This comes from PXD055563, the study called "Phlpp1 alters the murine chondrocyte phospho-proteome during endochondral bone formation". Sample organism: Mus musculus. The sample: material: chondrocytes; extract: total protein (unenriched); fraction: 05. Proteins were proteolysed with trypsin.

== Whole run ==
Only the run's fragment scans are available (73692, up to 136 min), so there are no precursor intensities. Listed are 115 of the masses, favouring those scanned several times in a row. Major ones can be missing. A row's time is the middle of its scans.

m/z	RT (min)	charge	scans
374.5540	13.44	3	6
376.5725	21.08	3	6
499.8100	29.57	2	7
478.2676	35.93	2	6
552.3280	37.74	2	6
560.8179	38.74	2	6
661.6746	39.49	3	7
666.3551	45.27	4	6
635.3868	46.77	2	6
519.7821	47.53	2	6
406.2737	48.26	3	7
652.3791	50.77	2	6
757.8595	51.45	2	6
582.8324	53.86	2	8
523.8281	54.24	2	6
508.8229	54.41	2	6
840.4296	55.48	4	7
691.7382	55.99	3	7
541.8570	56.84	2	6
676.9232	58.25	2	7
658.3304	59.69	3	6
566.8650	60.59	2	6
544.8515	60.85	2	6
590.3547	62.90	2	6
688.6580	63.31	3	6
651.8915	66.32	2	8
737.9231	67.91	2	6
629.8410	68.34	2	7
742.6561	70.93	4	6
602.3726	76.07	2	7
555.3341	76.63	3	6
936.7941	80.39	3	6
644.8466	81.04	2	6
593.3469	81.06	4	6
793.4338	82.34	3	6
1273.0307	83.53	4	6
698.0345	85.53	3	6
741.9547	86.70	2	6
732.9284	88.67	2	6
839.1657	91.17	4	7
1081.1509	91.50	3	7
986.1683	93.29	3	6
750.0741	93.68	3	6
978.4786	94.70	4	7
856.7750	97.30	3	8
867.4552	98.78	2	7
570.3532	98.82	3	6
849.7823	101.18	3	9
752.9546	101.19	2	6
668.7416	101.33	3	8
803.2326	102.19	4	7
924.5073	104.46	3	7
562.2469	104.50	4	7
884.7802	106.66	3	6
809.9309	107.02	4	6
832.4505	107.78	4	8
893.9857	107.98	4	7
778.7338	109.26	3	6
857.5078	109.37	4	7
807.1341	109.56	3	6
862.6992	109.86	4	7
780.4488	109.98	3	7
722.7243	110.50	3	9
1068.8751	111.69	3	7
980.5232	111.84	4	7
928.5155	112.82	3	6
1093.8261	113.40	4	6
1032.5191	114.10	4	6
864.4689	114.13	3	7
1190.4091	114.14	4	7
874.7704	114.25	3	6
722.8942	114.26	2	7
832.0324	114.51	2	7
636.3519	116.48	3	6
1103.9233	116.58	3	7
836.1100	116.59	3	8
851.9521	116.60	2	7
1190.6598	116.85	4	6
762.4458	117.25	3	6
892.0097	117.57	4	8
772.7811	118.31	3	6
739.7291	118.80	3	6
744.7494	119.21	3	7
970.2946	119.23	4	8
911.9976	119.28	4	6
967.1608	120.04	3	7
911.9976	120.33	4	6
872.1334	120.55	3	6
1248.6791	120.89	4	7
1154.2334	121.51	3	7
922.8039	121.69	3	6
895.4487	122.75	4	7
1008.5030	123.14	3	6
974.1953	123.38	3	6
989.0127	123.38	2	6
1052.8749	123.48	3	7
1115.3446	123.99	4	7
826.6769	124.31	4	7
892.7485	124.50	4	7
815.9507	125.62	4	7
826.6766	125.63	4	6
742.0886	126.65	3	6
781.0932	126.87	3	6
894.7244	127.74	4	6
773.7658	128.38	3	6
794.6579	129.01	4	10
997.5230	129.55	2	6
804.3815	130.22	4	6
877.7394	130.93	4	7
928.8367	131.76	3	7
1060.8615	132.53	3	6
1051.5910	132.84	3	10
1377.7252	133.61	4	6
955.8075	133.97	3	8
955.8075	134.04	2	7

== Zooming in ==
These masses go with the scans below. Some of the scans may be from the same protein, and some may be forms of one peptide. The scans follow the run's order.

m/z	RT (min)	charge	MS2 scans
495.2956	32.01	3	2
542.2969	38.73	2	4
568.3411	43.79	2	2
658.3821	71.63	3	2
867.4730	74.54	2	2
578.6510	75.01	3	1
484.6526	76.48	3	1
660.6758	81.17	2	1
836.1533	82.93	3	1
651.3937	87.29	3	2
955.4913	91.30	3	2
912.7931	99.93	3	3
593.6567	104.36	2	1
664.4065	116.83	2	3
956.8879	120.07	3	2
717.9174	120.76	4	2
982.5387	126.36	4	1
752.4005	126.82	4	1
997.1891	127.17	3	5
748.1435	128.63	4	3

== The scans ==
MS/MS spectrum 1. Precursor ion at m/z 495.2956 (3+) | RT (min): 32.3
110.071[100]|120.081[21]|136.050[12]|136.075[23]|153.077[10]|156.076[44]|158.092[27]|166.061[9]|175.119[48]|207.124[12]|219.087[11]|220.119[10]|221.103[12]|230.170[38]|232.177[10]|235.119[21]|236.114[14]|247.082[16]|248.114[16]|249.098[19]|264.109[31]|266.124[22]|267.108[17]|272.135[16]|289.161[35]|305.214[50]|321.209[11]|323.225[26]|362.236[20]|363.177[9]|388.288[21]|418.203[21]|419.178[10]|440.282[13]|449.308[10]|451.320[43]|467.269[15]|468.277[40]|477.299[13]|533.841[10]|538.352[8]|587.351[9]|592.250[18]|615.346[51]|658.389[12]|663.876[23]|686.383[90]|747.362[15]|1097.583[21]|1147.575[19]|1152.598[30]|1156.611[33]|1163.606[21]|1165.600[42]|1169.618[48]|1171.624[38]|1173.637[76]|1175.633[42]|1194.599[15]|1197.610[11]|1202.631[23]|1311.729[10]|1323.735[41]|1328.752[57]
Plausible peptides:
#1 [+304.2071]-K[+304.2071]ESLENR (medium, 70%)
#2 [+304.2071]-K[+304.2071]VTEENR (very low, 15%)
Peak annotations (first sequence): 158.092 [y1-NH3], 175.119 [y1], 272.135 [y2-NH3], 289.161 [y2], 305.214 [intact tag], 418.203 [y3], 477.299 [b3++], 533.841 [b4++], 747.362 [y6]

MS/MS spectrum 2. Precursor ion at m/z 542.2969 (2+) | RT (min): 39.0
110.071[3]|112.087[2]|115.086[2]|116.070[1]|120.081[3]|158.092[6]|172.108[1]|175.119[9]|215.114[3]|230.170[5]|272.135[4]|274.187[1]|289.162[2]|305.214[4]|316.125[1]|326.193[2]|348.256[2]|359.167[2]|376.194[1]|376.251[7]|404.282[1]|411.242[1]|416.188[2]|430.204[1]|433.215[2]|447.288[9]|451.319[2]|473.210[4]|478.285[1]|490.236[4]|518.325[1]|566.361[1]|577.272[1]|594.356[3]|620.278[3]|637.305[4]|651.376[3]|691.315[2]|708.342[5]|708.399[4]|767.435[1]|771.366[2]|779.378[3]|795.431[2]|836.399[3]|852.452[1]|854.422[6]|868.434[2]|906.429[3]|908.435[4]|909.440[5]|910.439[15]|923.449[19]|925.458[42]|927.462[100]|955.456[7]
Plausible peptides:
#1 [+304.2071]-AAFGGSGGR (high, 99%)
Peak annotations: 112.087 [imm. R-NH3], 120.081 [imm. F], 158.092 [y1-NH3], 175.119 [y1], 215.114 [y2-NH3], 272.135 [y3-NH3], 289.162 [y3], 305.214 [intact tag], 348.256 [a1], 359.167 [y4-NH3], 376.194 [y4], 376.251 [b1], 416.188 [y5-NH3], 433.215 [y5], 447.288 [b2], 473.210 [y6-NH3], 490.236 [y6], 566.361 [a3], 594.356 [b3], 620.278 [y7-NH3], 637.305 [y7], 651.376 [b4], 691.315 [y8-NH3], 708.342 [y8], 708.399 [b5], 767.435 [a6], 795.431 [b6], 852.452 [b7]

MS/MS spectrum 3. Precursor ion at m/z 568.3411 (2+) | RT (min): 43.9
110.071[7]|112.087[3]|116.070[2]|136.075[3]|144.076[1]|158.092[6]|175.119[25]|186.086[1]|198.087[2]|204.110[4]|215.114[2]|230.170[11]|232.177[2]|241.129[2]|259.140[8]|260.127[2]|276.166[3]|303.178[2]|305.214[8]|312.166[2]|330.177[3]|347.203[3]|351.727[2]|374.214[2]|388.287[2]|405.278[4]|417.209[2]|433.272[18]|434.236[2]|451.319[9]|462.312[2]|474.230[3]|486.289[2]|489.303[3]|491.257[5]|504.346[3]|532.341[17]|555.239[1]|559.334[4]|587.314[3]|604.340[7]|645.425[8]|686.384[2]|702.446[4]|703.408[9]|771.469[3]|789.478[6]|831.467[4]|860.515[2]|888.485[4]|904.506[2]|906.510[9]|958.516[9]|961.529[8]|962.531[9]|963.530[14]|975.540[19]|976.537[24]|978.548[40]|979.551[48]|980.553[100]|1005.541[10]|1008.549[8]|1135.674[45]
Plausible peptides:
#1 [+304.2071]-QVLGSATR (high, 99%)
Peak annotations: 112.087 [imm. R-NH3], 158.092 [y1-NH3], 175.119 [y1], 259.140 [y2-NH3], 276.166 [y2], 305.214 [intact tag], 330.177 [y3-NH3], 347.203 [y3], 405.278 [a1], 417.209 [y4-NH3], 433.272 [b1], 434.236 [y4], 474.230 [y5-NH3], 491.257 [y5], 504.346 [a2], 532.341 [b2], 559.334 [prec-H2O++], 587.314 [y6-NH3], 604.340 [y6], 645.425 [b3], 686.384 [y7-NH3], 702.446 [b4], 703.408 [y7], 771.469 [b5-H2O], 789.478 [b5], 860.515 [b6], 1135.674 [prec]

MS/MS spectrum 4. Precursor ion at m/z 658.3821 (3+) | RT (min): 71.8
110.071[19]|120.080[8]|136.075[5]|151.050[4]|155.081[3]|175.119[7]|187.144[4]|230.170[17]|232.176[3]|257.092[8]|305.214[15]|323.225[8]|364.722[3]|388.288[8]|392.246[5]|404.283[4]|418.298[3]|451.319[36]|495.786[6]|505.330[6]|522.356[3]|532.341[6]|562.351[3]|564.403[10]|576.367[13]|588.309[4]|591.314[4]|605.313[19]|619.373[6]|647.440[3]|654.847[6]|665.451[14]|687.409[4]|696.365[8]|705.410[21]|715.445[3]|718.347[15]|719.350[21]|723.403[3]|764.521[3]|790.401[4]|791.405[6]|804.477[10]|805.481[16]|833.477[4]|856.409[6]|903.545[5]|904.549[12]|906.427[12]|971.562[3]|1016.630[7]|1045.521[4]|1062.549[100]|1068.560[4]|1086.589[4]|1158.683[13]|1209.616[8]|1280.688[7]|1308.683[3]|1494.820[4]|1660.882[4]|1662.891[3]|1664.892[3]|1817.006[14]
Plausible peptides:
#1 [+304.2071]-RTAAENDFVTLK[+304.2071] (high, 99%)
Peak annotations: 120.080 [imm. F], 305.214 [intact tag], 451.319 [y1], 564.403 [y2], 605.313 [b8++], 647.440 [y3-H2O], 654.847 [b9++], 665.451 [y3], 687.409 [b4-NH3], 696.365 [b10-H2O++], 764.521 [y4], 805.481 [a5], 833.477 [b5], 1045.521 [b7-NH3], 1062.549 [b7], 1209.616 [b8], 1280.688 [a9], 1308.683 [b9], 1494.820 [y11-H2O]
Looks chimeric with: [+304.2071]-VTAEVVLVHPGGGSTSR, 3+, precursor 657.37. Ions: 175.119 [y1], 505.330 [b2], 576.367 [b3], 705.410 [b4], 718.347 [y8], 804.477 [b5], 903.545 [b6], 1016.630 [b7]

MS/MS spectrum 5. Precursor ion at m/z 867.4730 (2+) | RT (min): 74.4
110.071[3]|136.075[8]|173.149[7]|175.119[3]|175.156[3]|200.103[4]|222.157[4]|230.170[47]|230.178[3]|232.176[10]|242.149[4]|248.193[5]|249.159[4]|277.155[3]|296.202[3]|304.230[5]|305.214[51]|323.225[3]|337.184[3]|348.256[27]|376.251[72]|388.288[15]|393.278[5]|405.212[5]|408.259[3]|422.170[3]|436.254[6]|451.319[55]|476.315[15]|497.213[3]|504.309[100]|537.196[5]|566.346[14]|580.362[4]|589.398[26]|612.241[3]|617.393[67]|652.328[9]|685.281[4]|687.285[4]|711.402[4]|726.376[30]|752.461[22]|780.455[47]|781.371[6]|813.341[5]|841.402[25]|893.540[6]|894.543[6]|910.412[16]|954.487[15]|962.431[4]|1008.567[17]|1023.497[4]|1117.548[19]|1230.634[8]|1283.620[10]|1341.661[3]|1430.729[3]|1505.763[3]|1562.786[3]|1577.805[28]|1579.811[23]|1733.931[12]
Plausible peptides:
#1 [+304.2071]-AQLYIDC[+57.0215]DK[+304.2071] (high, 99%)
Peak annotations: 136.075 [imm. Y], 242.149 [internal QL], 249.159 [internal LY-CO], 277.155 [internal LY], 305.214 [intact tag], 348.256 [a1], 376.251 [b1], 405.212 [internal QLY], 451.319 [y1], 476.315 [a2], 504.309 [b2], 566.346 [y2], 589.398 [a3], 617.393 [b3], 726.376 [y3], 752.461 [a4], 780.455 [b4], 841.402 [y4], 893.540 [b5], 894.543 [b5 isotope], 954.487 [y5], 1008.567 [b6], 1117.548 [y6], 1230.634 [y7], 1283.620 [b8], 1341.661 [y8-NH3], 1733.931 [prec]

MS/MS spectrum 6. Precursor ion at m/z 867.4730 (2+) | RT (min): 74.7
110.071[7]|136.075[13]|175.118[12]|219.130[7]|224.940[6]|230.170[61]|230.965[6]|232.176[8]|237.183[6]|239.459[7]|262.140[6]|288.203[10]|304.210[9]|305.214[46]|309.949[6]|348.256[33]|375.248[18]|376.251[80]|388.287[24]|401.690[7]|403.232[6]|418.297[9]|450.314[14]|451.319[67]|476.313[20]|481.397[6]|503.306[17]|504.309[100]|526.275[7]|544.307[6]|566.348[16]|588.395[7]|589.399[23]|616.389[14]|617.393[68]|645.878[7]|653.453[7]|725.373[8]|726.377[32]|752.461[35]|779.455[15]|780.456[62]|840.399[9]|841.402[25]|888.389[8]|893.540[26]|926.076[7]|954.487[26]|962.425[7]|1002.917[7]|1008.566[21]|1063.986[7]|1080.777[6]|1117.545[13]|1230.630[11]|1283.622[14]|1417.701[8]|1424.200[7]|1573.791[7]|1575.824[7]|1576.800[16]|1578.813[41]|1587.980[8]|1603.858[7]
The same precursor as scan 5 and at about the same time. Recurring here: that scan's b8, y1, y2, y3, y4, y5, y6 and y7.
Plausible peptides:
#1 [+304.2071]-AQLYIDC[+57.0215]DK[+304.2071] (high, 99%)
Peak annotations: 136.075 [imm. Y], 305.214 [intact tag], 348.256 [a1], 376.251 [b1], 451.319 [y1], 476.313 [a2], 504.309 [b2], 566.348 [y2], 589.399 [a3], 617.393 [b3], 726.377 [y3], 752.461 [a4], 780.456 [b4], 841.402 [y4], 893.540 [b5], 954.487 [y5], 1008.566 [b6], 1117.545 [y6], 1230.630 [y7], 1283.622 [b8]

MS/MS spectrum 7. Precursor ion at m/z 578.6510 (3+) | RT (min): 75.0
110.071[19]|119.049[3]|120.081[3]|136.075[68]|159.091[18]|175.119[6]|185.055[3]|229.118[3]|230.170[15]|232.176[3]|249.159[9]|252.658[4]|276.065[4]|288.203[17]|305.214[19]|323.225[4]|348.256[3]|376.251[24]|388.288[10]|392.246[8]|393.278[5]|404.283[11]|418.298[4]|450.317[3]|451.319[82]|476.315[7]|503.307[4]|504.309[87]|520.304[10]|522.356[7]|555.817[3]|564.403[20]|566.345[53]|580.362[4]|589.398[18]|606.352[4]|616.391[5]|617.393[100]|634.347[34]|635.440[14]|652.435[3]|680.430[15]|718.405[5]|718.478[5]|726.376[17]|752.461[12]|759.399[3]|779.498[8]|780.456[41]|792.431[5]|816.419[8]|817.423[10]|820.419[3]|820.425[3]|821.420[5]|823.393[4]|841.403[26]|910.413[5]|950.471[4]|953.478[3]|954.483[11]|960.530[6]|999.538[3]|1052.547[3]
The same neutral mass as scan 5, at another charge. The peaks in common include scan 5's b2, b3, b4, y1, y2, y3, y4 and y5.
Plausible peptides:
#1 [+304.2071]-AQLYIDC[+57.0215]DK[+304.2071] (high, 99%)
Peak annotations: 136.075 [imm. Y], 229.118 [internal ID], 276.065 [internal DC[+57.0215]], 305.214 [intact tag], 348.256 [a1], 376.251 [b1], 451.319 [y1], 476.315 [a2], 504.309 [b2], 566.345 [y2], 589.398 [a3], 617.393 [b3], 726.376 [y3], 752.461 [a4], 780.456 [b4], 823.393 [y4-H2O], 841.403 [y4], 954.483 [y5]
Looks chimeric with: [+304.2071]-VYIVHGVQEDLR, 3+, precursor 578.00. Ions: 175.119 [y1], 288.203 [y2], 680.430 [b3], 759.399 [y6], 779.498 [b4], 816.419 [y7], 953.478 [y8], 1052.547 [y9]

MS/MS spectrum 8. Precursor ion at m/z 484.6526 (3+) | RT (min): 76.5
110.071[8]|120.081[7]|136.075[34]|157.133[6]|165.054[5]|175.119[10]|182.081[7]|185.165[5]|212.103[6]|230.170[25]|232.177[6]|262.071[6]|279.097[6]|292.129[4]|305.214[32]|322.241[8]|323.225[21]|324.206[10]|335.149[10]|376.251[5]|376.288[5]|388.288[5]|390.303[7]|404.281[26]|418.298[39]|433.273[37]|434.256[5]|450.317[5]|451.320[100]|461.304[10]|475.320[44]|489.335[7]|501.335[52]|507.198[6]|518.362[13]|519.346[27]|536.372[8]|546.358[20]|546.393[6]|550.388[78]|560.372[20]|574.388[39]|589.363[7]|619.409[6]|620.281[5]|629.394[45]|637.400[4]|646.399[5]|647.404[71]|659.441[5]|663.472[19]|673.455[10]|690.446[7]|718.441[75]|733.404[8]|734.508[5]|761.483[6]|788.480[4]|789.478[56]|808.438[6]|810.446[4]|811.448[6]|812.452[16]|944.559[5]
Plausible peptides:
#1 [+304.2071]-LTQAAIVK[+304.2071] (high, 99%)
Peak annotations: 305.214 [intact tag], 390.303 [a1], 418.298 [b1], 451.320 [y1], 501.335 [b2-H2O], 519.346 [b2], 550.388 [y2], 619.409 [a3], 629.394 [b3-H2O], 647.404 [b3], 663.472 [y3], 690.446 [a4], 718.441 [b4], 734.508 [y4], 761.483 [a5], 789.478 [b5]

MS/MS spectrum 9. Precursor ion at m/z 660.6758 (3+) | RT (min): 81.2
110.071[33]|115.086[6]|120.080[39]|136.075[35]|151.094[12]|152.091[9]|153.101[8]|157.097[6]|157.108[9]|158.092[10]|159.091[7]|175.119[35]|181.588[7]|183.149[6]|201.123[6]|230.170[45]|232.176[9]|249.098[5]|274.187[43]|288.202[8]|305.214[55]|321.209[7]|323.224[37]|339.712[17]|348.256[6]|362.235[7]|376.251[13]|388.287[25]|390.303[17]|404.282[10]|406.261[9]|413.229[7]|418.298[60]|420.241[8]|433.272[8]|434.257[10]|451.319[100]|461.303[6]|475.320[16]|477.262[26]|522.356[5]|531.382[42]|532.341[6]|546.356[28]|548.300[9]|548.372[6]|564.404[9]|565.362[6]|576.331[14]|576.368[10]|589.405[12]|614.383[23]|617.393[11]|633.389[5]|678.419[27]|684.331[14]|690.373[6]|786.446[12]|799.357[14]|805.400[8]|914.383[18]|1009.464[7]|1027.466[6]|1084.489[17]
Plausible peptides:
#1 [+304.2071]-GDVNDNFQGVLQN[+0.9840]VR (fairly high, 95%)
Peak annotations: 120.080 [imm. F], 157.108 [y1-H2O], 158.092 [y1-NH3], 175.119 [y1], 274.187 [y2], 305.214 [intact tag], 362.235 [b1], 477.262 [b2], 576.331 [b3], 690.373 [b4], 786.446 [y7], 805.400 [b5]

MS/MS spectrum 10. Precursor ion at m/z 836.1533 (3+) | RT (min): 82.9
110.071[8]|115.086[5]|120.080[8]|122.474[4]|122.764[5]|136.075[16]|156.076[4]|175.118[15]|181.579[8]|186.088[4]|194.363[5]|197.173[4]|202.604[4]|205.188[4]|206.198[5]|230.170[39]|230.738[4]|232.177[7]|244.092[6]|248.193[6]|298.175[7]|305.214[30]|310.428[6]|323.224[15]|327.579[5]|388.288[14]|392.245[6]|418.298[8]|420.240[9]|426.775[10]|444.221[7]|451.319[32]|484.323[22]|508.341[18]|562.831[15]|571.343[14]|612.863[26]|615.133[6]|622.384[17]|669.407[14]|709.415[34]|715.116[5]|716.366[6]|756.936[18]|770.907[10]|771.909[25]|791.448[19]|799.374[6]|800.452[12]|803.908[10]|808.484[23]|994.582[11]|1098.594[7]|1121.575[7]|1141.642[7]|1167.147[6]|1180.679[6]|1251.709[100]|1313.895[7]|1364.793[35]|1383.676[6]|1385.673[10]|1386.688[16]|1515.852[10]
Plausible peptides:
#1 [+304.2071]-K[+304.2071]DNTGQIFSVVSNGK[+304.2071] (high, 99%)
Peak annotations: 120.080 [imm. F], 305.214 [intact tag], 426.775 [b2++], 451.319 [y1], 508.341 [y2], 562.831 [b5++], 622.384 [y3], 709.415 [y4], 756.936 [b8++], 800.452 [b9++], 808.484 [y5], 994.582 [y7], 1141.642 [y8], 1364.793 [y10-H2O]

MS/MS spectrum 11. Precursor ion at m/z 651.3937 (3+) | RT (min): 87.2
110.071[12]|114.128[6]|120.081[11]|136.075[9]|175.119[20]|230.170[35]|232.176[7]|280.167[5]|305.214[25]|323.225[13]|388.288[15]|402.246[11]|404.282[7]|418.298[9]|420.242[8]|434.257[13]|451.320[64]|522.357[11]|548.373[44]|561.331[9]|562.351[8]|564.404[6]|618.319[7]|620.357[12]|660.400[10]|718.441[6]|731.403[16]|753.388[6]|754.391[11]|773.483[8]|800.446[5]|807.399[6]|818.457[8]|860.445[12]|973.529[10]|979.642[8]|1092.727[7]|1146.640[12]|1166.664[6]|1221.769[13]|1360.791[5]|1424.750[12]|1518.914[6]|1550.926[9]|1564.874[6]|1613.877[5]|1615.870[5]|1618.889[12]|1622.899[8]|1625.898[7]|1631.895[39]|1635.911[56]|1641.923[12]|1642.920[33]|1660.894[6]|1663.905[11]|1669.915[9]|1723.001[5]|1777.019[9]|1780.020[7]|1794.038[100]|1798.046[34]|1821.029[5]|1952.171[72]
Plausible peptides:
#1 [+304.2071]-EIK[+304.2071]IEISELNR (fairly high, 90%)
Peak annotations: 175.119 [y1], 305.214 [intact tag], 402.246 [y3], 434.257 [b1], 618.319 [y5], 731.403 [y6], 860.445 [y7], 973.529 [y8], 979.642 [b3], 1092.727 [b4], 1221.769 [b5], 1518.914 [y10], 1550.926 [b8], 1952.171 [prec]

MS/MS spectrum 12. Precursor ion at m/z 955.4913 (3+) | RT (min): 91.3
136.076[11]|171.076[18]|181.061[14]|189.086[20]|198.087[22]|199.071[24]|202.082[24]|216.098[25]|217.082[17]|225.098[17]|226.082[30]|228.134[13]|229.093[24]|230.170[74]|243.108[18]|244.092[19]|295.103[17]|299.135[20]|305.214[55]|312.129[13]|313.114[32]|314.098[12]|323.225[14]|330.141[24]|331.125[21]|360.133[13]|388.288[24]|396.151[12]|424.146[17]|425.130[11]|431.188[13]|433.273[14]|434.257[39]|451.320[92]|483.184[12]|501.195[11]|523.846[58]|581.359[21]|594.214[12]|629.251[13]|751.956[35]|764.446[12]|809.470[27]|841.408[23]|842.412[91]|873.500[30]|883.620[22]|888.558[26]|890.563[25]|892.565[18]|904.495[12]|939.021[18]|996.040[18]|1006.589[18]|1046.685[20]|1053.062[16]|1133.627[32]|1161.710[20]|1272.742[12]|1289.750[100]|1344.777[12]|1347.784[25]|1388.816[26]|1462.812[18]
Plausible peptides:
#1 TSQNSELNNMQDLVEDYK[+304.2071]K[+304.2071] (high, 99%)
Peak annotations: 136.076 [imm. Y], 171.076 [b2-H2O], 189.086 [b2], 299.135 [b3-H2O], 305.214 [intact tag], 312.129 [internal SQN-H2O], 313.114 [internal NSE-H2O], 330.141 [internal SQN], 331.125 [internal NSE], 360.133 [internal NNM], 431.188 [b4], 451.320 [y1], 501.195 [b5-NH3], 523.846 [y3++], 581.359 [y4++], 629.251 [b6-H2O], 751.956 [y7++], 809.470 [y8++], 873.500 [y9++], 883.620 [y2], 939.021 [y10++], 996.040 [y11++], 1046.685 [y3], 1053.062 [y12++], 1161.710 [y4], 1272.742 [y5-H2O]

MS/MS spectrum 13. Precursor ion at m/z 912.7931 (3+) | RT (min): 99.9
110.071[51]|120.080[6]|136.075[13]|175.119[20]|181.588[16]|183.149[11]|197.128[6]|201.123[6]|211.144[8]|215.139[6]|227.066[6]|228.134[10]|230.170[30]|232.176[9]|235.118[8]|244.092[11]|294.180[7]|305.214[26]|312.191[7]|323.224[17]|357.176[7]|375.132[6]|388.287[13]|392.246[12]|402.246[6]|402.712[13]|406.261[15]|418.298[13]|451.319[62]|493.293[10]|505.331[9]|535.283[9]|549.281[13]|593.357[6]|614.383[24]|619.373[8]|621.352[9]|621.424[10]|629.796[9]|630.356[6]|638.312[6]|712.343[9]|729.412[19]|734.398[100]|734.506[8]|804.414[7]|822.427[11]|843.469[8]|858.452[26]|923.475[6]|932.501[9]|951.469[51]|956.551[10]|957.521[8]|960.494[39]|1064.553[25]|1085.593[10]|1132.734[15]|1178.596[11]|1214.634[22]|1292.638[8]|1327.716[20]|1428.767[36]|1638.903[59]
Plausible peptides:
#1 [+304.2071]-TSQNSELNNMQDLVEDYK[+304.2071] (high, 99%)
Peak annotations: 136.075 [imm. Y], 305.214 [intact tag], 357.176 [internal ELN], 375.132 [internal MQD], 406.261 [b1], 451.319 [y1], 493.293 [b2], 593.357 [a3], 614.383 [y2], 621.352 [b3], 729.412 [y3], 804.414 [b5-H2O], 822.427 [b5], 858.452 [y4], 923.475 [a6], 951.469 [b6], 957.521 [y5], 1064.553 [b7], 1178.596 [b8], 1292.638 [b9]

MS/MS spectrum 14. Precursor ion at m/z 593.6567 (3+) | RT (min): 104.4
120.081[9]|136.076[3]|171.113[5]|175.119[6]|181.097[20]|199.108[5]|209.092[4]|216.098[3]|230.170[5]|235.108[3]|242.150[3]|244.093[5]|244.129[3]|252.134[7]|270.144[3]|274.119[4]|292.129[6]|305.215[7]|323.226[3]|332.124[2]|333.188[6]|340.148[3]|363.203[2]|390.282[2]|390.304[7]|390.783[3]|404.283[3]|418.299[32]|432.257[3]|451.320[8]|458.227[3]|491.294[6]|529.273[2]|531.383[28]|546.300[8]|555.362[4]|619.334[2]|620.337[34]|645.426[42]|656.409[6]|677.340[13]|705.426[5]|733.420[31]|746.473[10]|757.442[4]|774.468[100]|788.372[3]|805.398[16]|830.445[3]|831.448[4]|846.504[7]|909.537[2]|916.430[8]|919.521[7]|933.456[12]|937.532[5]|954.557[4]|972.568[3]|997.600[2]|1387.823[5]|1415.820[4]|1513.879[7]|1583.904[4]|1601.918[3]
Plausible peptides:
#1 [+304.2071]-WELLQQMNVGTR (high, 99%)
Peak annotations: 175.119 [y1], 305.215 [intact tag], 333.188 [y3], 432.257 [y4], 458.227 [y8-H2O++], 491.294 [b1], 529.273 [y5-NH3], 546.300 [y5], 620.337 [b2], 677.340 [y6], 705.426 [a3], 733.420 [b3], 788.372 [y7-NH3], 805.398 [y7], 846.504 [b4], 916.430 [y8-NH3], 933.456 [y8]

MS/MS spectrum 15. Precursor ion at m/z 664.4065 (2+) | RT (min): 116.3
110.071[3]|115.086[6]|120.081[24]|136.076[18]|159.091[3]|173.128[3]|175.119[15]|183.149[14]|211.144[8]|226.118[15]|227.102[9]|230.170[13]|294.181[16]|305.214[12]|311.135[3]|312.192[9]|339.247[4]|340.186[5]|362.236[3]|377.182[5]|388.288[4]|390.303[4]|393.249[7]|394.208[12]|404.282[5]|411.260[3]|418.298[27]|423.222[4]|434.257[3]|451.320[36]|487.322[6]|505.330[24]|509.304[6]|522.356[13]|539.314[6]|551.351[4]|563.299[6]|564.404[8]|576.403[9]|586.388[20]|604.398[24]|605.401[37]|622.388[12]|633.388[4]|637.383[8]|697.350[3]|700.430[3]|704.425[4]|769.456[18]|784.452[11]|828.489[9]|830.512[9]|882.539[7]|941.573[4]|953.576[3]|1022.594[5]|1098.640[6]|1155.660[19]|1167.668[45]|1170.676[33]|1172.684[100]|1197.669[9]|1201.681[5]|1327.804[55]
Plausible peptides:
#1 [+304.2071]-GFIFLASLR (fairly high, 90%)
Peak annotations: 120.081 [imm. F], 175.119 [y1], 305.214 [intact tag], 362.236 [b1], 509.304 [b2], 622.388 [b3], 769.456 [b4], 882.539 [b5], 953.576 [b6], 1022.594 [b7-H2O], 1327.804 [prec]

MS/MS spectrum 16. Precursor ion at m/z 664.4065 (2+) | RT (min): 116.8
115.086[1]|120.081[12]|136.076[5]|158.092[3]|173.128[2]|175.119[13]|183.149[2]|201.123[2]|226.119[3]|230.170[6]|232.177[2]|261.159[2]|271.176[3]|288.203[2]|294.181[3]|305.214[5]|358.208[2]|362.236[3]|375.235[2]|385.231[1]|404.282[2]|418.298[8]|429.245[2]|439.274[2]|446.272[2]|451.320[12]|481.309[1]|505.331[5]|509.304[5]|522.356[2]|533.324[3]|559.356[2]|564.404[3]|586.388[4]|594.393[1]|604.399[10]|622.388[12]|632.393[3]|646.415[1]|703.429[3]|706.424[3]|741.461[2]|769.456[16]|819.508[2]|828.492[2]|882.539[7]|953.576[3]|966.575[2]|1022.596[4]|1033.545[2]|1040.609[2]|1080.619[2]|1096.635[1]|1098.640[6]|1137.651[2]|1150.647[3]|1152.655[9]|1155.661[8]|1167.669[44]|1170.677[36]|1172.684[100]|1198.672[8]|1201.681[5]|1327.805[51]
Same precursor as scan 15. The peaks in common include that scan's b1, b2, b3, b4, b5, b6 and y1.
Plausible peptides:
#1 [+304.2071]-GFIFLASLR (high, 99%)
Peak annotations: 120.081 [imm. F], 158.092 [y1-NH3], 175.119 [y1], 271.176 [y2-NH3], 288.203 [y2], 305.214 [intact tag], 358.208 [y3-NH3], 362.236 [b1], 375.235 [y3], 429.245 [y4-NH3], 446.272 [y4], 481.309 [a2], 509.304 [b2], 559.356 [y5], 594.393 [a3], 622.388 [b3], 706.424 [y6], 741.461 [a4], 769.456 [b4], 819.508 [y7], 882.539 [b5], 953.576 [b6], 966.575 [y8], 1022.596 [b7-H2O], 1040.609 [b7], 1327.805 [prec]

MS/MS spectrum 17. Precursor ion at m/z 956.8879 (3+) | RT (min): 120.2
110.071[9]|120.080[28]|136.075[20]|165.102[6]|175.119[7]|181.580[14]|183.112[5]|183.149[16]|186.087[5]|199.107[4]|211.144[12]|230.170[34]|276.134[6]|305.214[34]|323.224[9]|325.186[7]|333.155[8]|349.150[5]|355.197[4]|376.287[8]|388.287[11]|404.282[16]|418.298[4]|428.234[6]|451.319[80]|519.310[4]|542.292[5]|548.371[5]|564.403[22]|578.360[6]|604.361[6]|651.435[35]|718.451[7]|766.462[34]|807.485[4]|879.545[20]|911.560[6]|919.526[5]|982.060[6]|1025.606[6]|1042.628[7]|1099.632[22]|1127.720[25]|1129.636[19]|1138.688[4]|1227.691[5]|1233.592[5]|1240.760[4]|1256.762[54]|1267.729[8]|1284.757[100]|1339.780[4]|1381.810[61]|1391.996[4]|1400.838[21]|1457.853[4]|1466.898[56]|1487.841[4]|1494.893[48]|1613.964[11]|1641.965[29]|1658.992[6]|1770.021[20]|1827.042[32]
Plausible peptides:
#1 [+304.2071]-VGTRPINLEPIFQGYIDSLK[+304.2071] (high, 99%)
Peak annotations: 120.080 [imm. F], 136.075 [imm. Y], 183.149 [internal PI-CO], 186.087 [internal QG], 211.144 [internal PI], 276.134 [internal FQ], 305.214 [intact tag], 325.186 [internal PIN], 333.155 [internal FQG], 349.150 [internal QGY], 376.287 [a1], 404.282 [b1], 451.319 [y1], 564.403 [y2], 578.360 [b8++], 651.435 [y3], 718.451 [b4], 766.462 [y4], 879.545 [y5], 911.560 [b6-NH3], 1025.606 [b7-NH3], 1042.628 [b7], 1099.632 [y7], 1138.688 [b8-NH3], 1227.691 [y8], 1256.762 [a9], 1267.729 [b9-NH3], 1284.757 [b9], 1381.810 [b10], 1466.898 [a11], 1487.841 [y10], 1494.893 [b11], 1613.964 [a12], 1641.965 [b12], 1770.021 [b13], 1827.042 [b14]

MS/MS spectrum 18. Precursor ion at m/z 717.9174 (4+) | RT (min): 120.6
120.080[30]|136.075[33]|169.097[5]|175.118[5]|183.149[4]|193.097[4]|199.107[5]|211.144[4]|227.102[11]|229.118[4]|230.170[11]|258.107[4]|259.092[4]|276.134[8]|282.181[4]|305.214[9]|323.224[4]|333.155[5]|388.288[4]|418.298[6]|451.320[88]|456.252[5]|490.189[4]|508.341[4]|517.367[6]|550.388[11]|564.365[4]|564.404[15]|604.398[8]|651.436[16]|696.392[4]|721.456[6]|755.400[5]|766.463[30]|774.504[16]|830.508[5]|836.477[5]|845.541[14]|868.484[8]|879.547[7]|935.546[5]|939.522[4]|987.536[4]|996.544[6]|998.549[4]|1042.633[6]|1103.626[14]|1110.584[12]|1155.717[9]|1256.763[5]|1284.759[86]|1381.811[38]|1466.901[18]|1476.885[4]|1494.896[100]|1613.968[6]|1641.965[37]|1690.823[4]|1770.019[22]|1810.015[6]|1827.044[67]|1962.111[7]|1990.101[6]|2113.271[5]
Same neutral mass as scan 17, at another charge and at about the same time. Recurring here: that scan's b12, b13, b14, y1, y2, y3, y4 and y5.
Plausible peptides:
#1 [+304.2071]-VGTRPINLEPIFQGYIDSLK[+304.2071] (high, 99%)
Peak annotations: 120.080 [imm. F], 136.075 [imm. Y], 183.149 [internal PI-CO], 199.107 [internal EP-CO], 211.144 [internal PI], 227.102 [internal EP], 229.118 [internal ID], 276.134 [internal FQ], 305.214 [intact tag], 333.155 [internal FQG], 451.320 [y1], 564.404 [y2], 651.436 [y3], 766.463 [y4], 879.547 [y5], 1042.633 [b7], 1155.717 [b8], 1256.763 [a9], 1284.759 [b9], 1381.811 [b10], 1466.901 [a11], 1476.885 [b11-H2O], 1494.896 [b11], 1613.968 [a12], 1641.965 [b12], 1770.019 [b13], 1810.015 [b14-NH3], 1827.044 [b14], 1962.111 [a15], 1990.101 [b15]

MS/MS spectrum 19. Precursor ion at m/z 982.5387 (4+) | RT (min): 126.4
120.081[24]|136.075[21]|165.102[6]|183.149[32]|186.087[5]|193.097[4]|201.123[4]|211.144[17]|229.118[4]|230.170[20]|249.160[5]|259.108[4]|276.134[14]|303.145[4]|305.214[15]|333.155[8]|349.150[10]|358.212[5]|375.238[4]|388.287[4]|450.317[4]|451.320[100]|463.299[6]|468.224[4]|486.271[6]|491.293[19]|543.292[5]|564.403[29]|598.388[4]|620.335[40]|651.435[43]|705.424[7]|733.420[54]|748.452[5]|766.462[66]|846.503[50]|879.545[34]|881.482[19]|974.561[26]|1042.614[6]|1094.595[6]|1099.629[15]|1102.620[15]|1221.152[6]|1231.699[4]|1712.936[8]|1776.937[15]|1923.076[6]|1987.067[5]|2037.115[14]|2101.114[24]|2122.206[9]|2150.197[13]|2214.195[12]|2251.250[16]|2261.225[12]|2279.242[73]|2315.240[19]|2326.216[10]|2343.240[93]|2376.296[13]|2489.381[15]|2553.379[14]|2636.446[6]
Against scan 17, this peptide measures about 1058.48 Da heavier. Recurring here: that scan's y1, y2, y3, y4, y5 and y7. Shifted by that mass: that scan's b4 to 1776.937 (b12 here), b7 to 2101.114 (b15 here), b9 to 2343.240 (b17 here), b11 to 2553.379 (b19 here).
Plausible peptides:
#1 [+304.2071]-WELLQQM[+15.9949]NVGTRPINLEPIFQGYIDSLK[+304.2071] (high, 99%)
Peak annotations: 120.081 [imm. F], 136.075 [imm. Y], 183.149 [internal PI-CO], 186.087 [internal QG], 201.123 [internal SL], 211.144 [internal PI], 229.118 [internal ID], 276.134 [internal FQ], 305.214 [intact tag], 333.155 [internal FQG], 349.150 [internal QGY], 358.212 [internal PIF], 451.320 [y1], 463.299 [a1], 486.271 [internal PIFQ], 491.293 [b1], 543.292 [internal PIFQG], 564.403 [y2], 620.335 [b2], 651.435 [y3], 705.424 [a3], 733.420 [b3], 748.452 [y4-H2O], 766.462 [y4], 846.503 [b4], 879.545 [y5], 974.561 [b5], 1042.614 [y6], 1099.629 [y7], 1102.620 [b6], 1712.936 [b12-CH4SO], 1776.937 [b12], 1923.076 [b14-CH4SO], 1987.067 [b14], 2037.115 [y15-NH3], 2101.114 [b15], 2150.197 [b16-CH4SO], 2214.195 [b16], 2279.242 [b17-CH4SO], 2315.240 [a17], 2326.216 [b17-NH3], 2343.240 [b17], 2376.296 [b18-CH4SO], 2489.381 [b19-CH4SO], 2553.379 [b19], 2636.446 [b20-CH4SO]

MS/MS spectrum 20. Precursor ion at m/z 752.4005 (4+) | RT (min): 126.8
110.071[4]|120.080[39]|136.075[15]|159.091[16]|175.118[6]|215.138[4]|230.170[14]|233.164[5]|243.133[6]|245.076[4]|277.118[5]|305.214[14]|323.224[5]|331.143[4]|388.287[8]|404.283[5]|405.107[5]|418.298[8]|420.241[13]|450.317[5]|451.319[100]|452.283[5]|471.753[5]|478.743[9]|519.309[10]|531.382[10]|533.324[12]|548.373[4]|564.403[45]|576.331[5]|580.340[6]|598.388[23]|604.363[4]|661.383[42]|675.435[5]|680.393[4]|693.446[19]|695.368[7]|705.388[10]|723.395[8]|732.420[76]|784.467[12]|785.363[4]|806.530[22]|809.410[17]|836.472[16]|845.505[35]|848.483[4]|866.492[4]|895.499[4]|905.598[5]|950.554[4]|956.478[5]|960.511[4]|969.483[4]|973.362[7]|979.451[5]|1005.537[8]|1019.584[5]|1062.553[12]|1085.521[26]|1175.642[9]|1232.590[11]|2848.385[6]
Plausible peptides:
#1 [+304.2071]-DLQAIC[+57.0215]GLSC[+57.0215]DELSSM[+15.9949]VLELK[+304.2071] picked at isotope +1 (fairly high, 90%)
Peak annotations: 215.138 [internal EL-CO], 243.133 [internal EL], 245.076 [internal DE], 305.214 [intact tag], 331.143 [internal IC[+57.0215]G], 405.107 [internal C[+57.0215]DE], 420.241 [b1], 451.319 [y1], 533.324 [b2], 564.403 [y2], 661.383 [b3], 675.435 [y3-H2O], 693.446 [y3], 732.420 [b4], 806.530 [y4], 845.505 [b5], 905.598 [y5], 1005.537 [b6], 1062.553 [b7], 1175.642 [b8]

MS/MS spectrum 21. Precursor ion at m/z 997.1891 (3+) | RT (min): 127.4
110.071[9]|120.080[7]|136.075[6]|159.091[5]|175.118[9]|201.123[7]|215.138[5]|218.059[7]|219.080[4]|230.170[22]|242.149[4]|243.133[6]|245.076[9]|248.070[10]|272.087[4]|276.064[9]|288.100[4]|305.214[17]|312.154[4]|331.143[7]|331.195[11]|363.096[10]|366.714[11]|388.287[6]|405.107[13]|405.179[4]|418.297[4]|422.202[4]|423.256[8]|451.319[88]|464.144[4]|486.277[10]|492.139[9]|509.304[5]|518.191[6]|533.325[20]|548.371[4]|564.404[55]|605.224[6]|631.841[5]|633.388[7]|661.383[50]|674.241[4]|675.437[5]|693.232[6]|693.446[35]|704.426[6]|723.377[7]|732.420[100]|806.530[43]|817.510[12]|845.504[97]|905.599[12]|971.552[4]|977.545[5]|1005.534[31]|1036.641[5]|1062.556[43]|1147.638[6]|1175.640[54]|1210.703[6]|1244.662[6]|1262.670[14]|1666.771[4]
Plausible peptides:
#1 [+304.2071]-DLQAIC[+57.0215]GLSC[+57.0215]DELSSMVLELK[+304.2071] (high, 98%)
Peak annotations: 201.123 [internal LS], 215.138 [internal EL-CO], 218.059 [internal C[+57.0215]G], 219.080 [internal SM], 242.149 [internal LQ], 243.133 [internal EL], 245.076 [internal DE], 248.070 [internal SC[+57.0215]], 276.064 [internal C[+57.0215]D], 305.214 [intact tag], 331.143 [internal IC[+57.0215]G], 363.096 [internal SC[+57.0215]D], 405.107 [internal C[+57.0215]DE], 405.179 [internal SSMV], 451.319 [y1], 492.139 [internal SC[+57.0215]DE], 518.191 [internal C[+57.0215]DEL], 533.325 [b2], 564.404 [y2], 633.388 [a3], 661.383 [b3], 675.437 [y3-H2O], 693.446 [y3], 704.426 [a4], 732.420 [b4], 806.530 [y4], 817.510 [a5], 845.504 [b5], 905.599 [y5], 977.545 [a6], 1005.534 [b6], 1036.641 [y6], 1062.556 [b7], 1147.638 [a8], 1175.640 [b8], 1210.703 [y8], 1244.662 [b9-H2O], 1262.670 [b9], 1666.771 [b12]

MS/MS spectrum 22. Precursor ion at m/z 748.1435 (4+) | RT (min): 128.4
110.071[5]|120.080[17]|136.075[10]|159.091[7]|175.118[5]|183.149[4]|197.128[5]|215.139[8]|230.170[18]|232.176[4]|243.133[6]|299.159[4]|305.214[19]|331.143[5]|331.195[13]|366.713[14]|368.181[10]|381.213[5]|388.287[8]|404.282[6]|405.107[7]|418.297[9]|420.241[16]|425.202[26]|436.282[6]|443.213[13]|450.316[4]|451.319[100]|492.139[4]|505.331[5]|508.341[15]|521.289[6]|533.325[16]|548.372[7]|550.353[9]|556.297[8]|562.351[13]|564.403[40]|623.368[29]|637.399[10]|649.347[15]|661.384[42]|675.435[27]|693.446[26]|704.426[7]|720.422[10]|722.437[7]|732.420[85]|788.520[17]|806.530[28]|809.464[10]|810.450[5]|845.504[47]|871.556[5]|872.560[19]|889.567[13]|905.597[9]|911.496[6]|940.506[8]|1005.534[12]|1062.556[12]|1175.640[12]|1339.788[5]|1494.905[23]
The same neutral mass as scan 21, in a different charge state. Shared peaks include scan 21's b6, b7, b8, y1, y2, y3, y4 and y5.
Plausible peptides:
#1 [+304.2071]-DLQAIC[+57.0215]GLSC[+57.0215]DELSSMVLELK[+304.2071] (high, 99%)
Peak annotations: 215.139 [internal EL-CO], 243.133 [internal EL], 305.214 [intact tag], 331.143 [internal IC[+57.0215]G], 405.107 [internal C[+57.0215]DE], 420.241 [b1], 451.319 [y1], 492.139 [internal SC[+57.0215]DE], 505.331 [a2], 533.325 [b2], 564.403 [y2], 661.384 [b3], 675.435 [y3-H2O], 693.446 [y3], 704.426 [a4], 732.420 [b4], 788.520 [y4-H2O], 806.530 [y4], 845.504 [b5], 905.597 [y5], 1005.534 [b6], 1062.556 [b7], 1175.640 [b8]

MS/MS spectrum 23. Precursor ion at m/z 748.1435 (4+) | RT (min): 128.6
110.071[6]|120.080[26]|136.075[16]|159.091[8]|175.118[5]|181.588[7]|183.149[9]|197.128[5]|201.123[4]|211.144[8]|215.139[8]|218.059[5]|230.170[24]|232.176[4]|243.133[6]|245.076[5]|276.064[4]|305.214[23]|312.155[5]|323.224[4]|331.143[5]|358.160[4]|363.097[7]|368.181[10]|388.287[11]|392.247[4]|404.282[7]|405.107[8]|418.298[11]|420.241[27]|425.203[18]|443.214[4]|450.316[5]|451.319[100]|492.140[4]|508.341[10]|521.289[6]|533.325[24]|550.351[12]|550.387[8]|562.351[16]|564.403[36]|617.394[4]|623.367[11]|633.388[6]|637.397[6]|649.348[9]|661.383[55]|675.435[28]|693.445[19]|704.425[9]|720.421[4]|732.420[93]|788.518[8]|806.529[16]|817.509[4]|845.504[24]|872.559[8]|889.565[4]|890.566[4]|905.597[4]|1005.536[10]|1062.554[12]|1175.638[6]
Same precursor as scan 22 and at about the same time. Shared peaks include that scan's b6, b7, b8, y1, y2, y3, y4 and y5.
Plausible peptides:
#1 [+304.2071]-DLQAIC[+57.0215]GLSC[+57.0215]DELSSMVLELK[+304.2071] (high, 99%)
Peak annotations: 201.123 [internal LS], 215.139 [internal EL-CO], 218.059 [internal C[+57.0215]G], 243.133 [internal EL], 245.076 [internal DE], 276.064 [internal C[+57.0215]D], 305.214 [intact tag], 331.143 [internal IC[+57.0215]G], 358.160 [internal DEL], 363.097 [internal SC[+57.0215]D], 392.247 [a1], 405.107 [internal C[+57.0215]DE], 420.241 [b1], 451.319 [y1], 492.140 [internal SC[+57.0215]DE], 533.325 [b2], 564.403 [y2], 633.388 [a3], 661.383 [b3], 675.435 [y3-H2O], 693.445 [y3], 704.425 [a4], 732.420 [b4], 788.518 [y4-H2O], 806.529 [y4], 817.509 [a5], 845.504 [b5], 905.597 [y5], 1005.536 [b6], 1062.554 [b7], 1175.638 [b8]

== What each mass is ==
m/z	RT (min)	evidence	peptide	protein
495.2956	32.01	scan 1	[+304.2071]-K[+304.2071]ESLENR (uncertain)	-
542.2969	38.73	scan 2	[+304.2071]-AAFGGSGGR	KRT2 of Homo sapiens (or a close relative), a contaminant
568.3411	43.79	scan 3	[+304.2071]-QVLGSATR	Uap1
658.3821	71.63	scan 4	[+304.2071]-RTAAENDFVTLK[+304.2071]	KRT2 of Homo sapiens (or a close relative), a contaminant
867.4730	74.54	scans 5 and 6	[+304.2071]-AQLYIDC[+57.0215]DK[+304.2071]	Thbs1
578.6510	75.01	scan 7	[+304.2071]-AQLYIDC[+57.0215]DK[+304.2071]	Thbs1
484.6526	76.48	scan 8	[+304.2071]-LTQAAIVK[+304.2071]	Fkbp5
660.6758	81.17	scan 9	[+304.2071]-GDVNDNFQGVLQN[+0.9840]VR	Thbs1
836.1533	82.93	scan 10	[+304.2071]-K[+304.2071]DNTGQIFSVVSNGK[+304.2071]	Thbs1
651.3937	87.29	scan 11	[+304.2071]-EIK[+304.2071]IEISELNR	KRT2 of Homo sapiens (or a close relative), a contaminant
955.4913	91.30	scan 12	TSQNSELNNMQDLVEDYK[+304.2071]K[+304.2071]	KRT2 of Homo sapiens (or a close relative), a contaminant
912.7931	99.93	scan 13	[+304.2071]-TSQNSELNNMQDLVEDYK[+304.2071]	KRT2 of Homo sapiens (or a close relative), a contaminant
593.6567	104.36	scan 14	[+304.2071]-WELLQQMNVGTR	KRT2 of Homo sapiens (or a close relative), a contaminant
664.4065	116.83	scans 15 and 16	[+304.2071]-GFIFLASLR	Thbs1
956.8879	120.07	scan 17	[+304.2071]-VGTRPINLEPIFQGYIDSLK[+304.2071]	KRT2 of Homo sapiens (or a close relative), a contaminant
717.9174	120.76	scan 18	[+304.2071]-VGTRPINLEPIFQGYIDSLK[+304.2071]	KRT2 of Homo sapiens (or a close relative), a contaminant
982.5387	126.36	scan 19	[+304.2071]-WELLQQM[+15.9949]NVGTRPINLEPIFQGYIDSLK[+304.2071]	KRT2 of Homo sapiens (or a close relative), a contaminant
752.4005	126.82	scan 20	[+304.2071]-DLQAIC[+57.0215]GLSC[+57.0215]DELSSM[+15.9949]VLELK[+304.2071] picked at isotope +1	Thbs1
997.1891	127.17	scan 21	[+304.2071]-DLQAIC[+57.0215]GLSC[+57.0215]DELSSMVLELK[+304.2071]	Thbs1
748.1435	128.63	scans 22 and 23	[+304.2071]-DLQAIC[+57.0215]GLSC[+57.0215]DELSSMVLELK[+304.2071]	Thbs1

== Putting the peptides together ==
- Scans 2, 4, 11, 12, 13, 14, 17, 18 and 19: 8 peptides of Keratin, type II cytoskeletal 2 epidermal (KRT2, P35908, Homo sapiens), a common contaminant. These scans cover residues 210-237, 248-266, 275-286, 391-401 and 516-524 of its 639 residues.
- Scans 5, 6, 7, 9, 10, 15, 16, 20, 21, 22 and 23: 5 peptides of Thrombospondin-1 (Thbs1, P35441). These scans cover residues 87-95, 110-124, 165-173, 202-216 and 265-285 of its 1170 residues.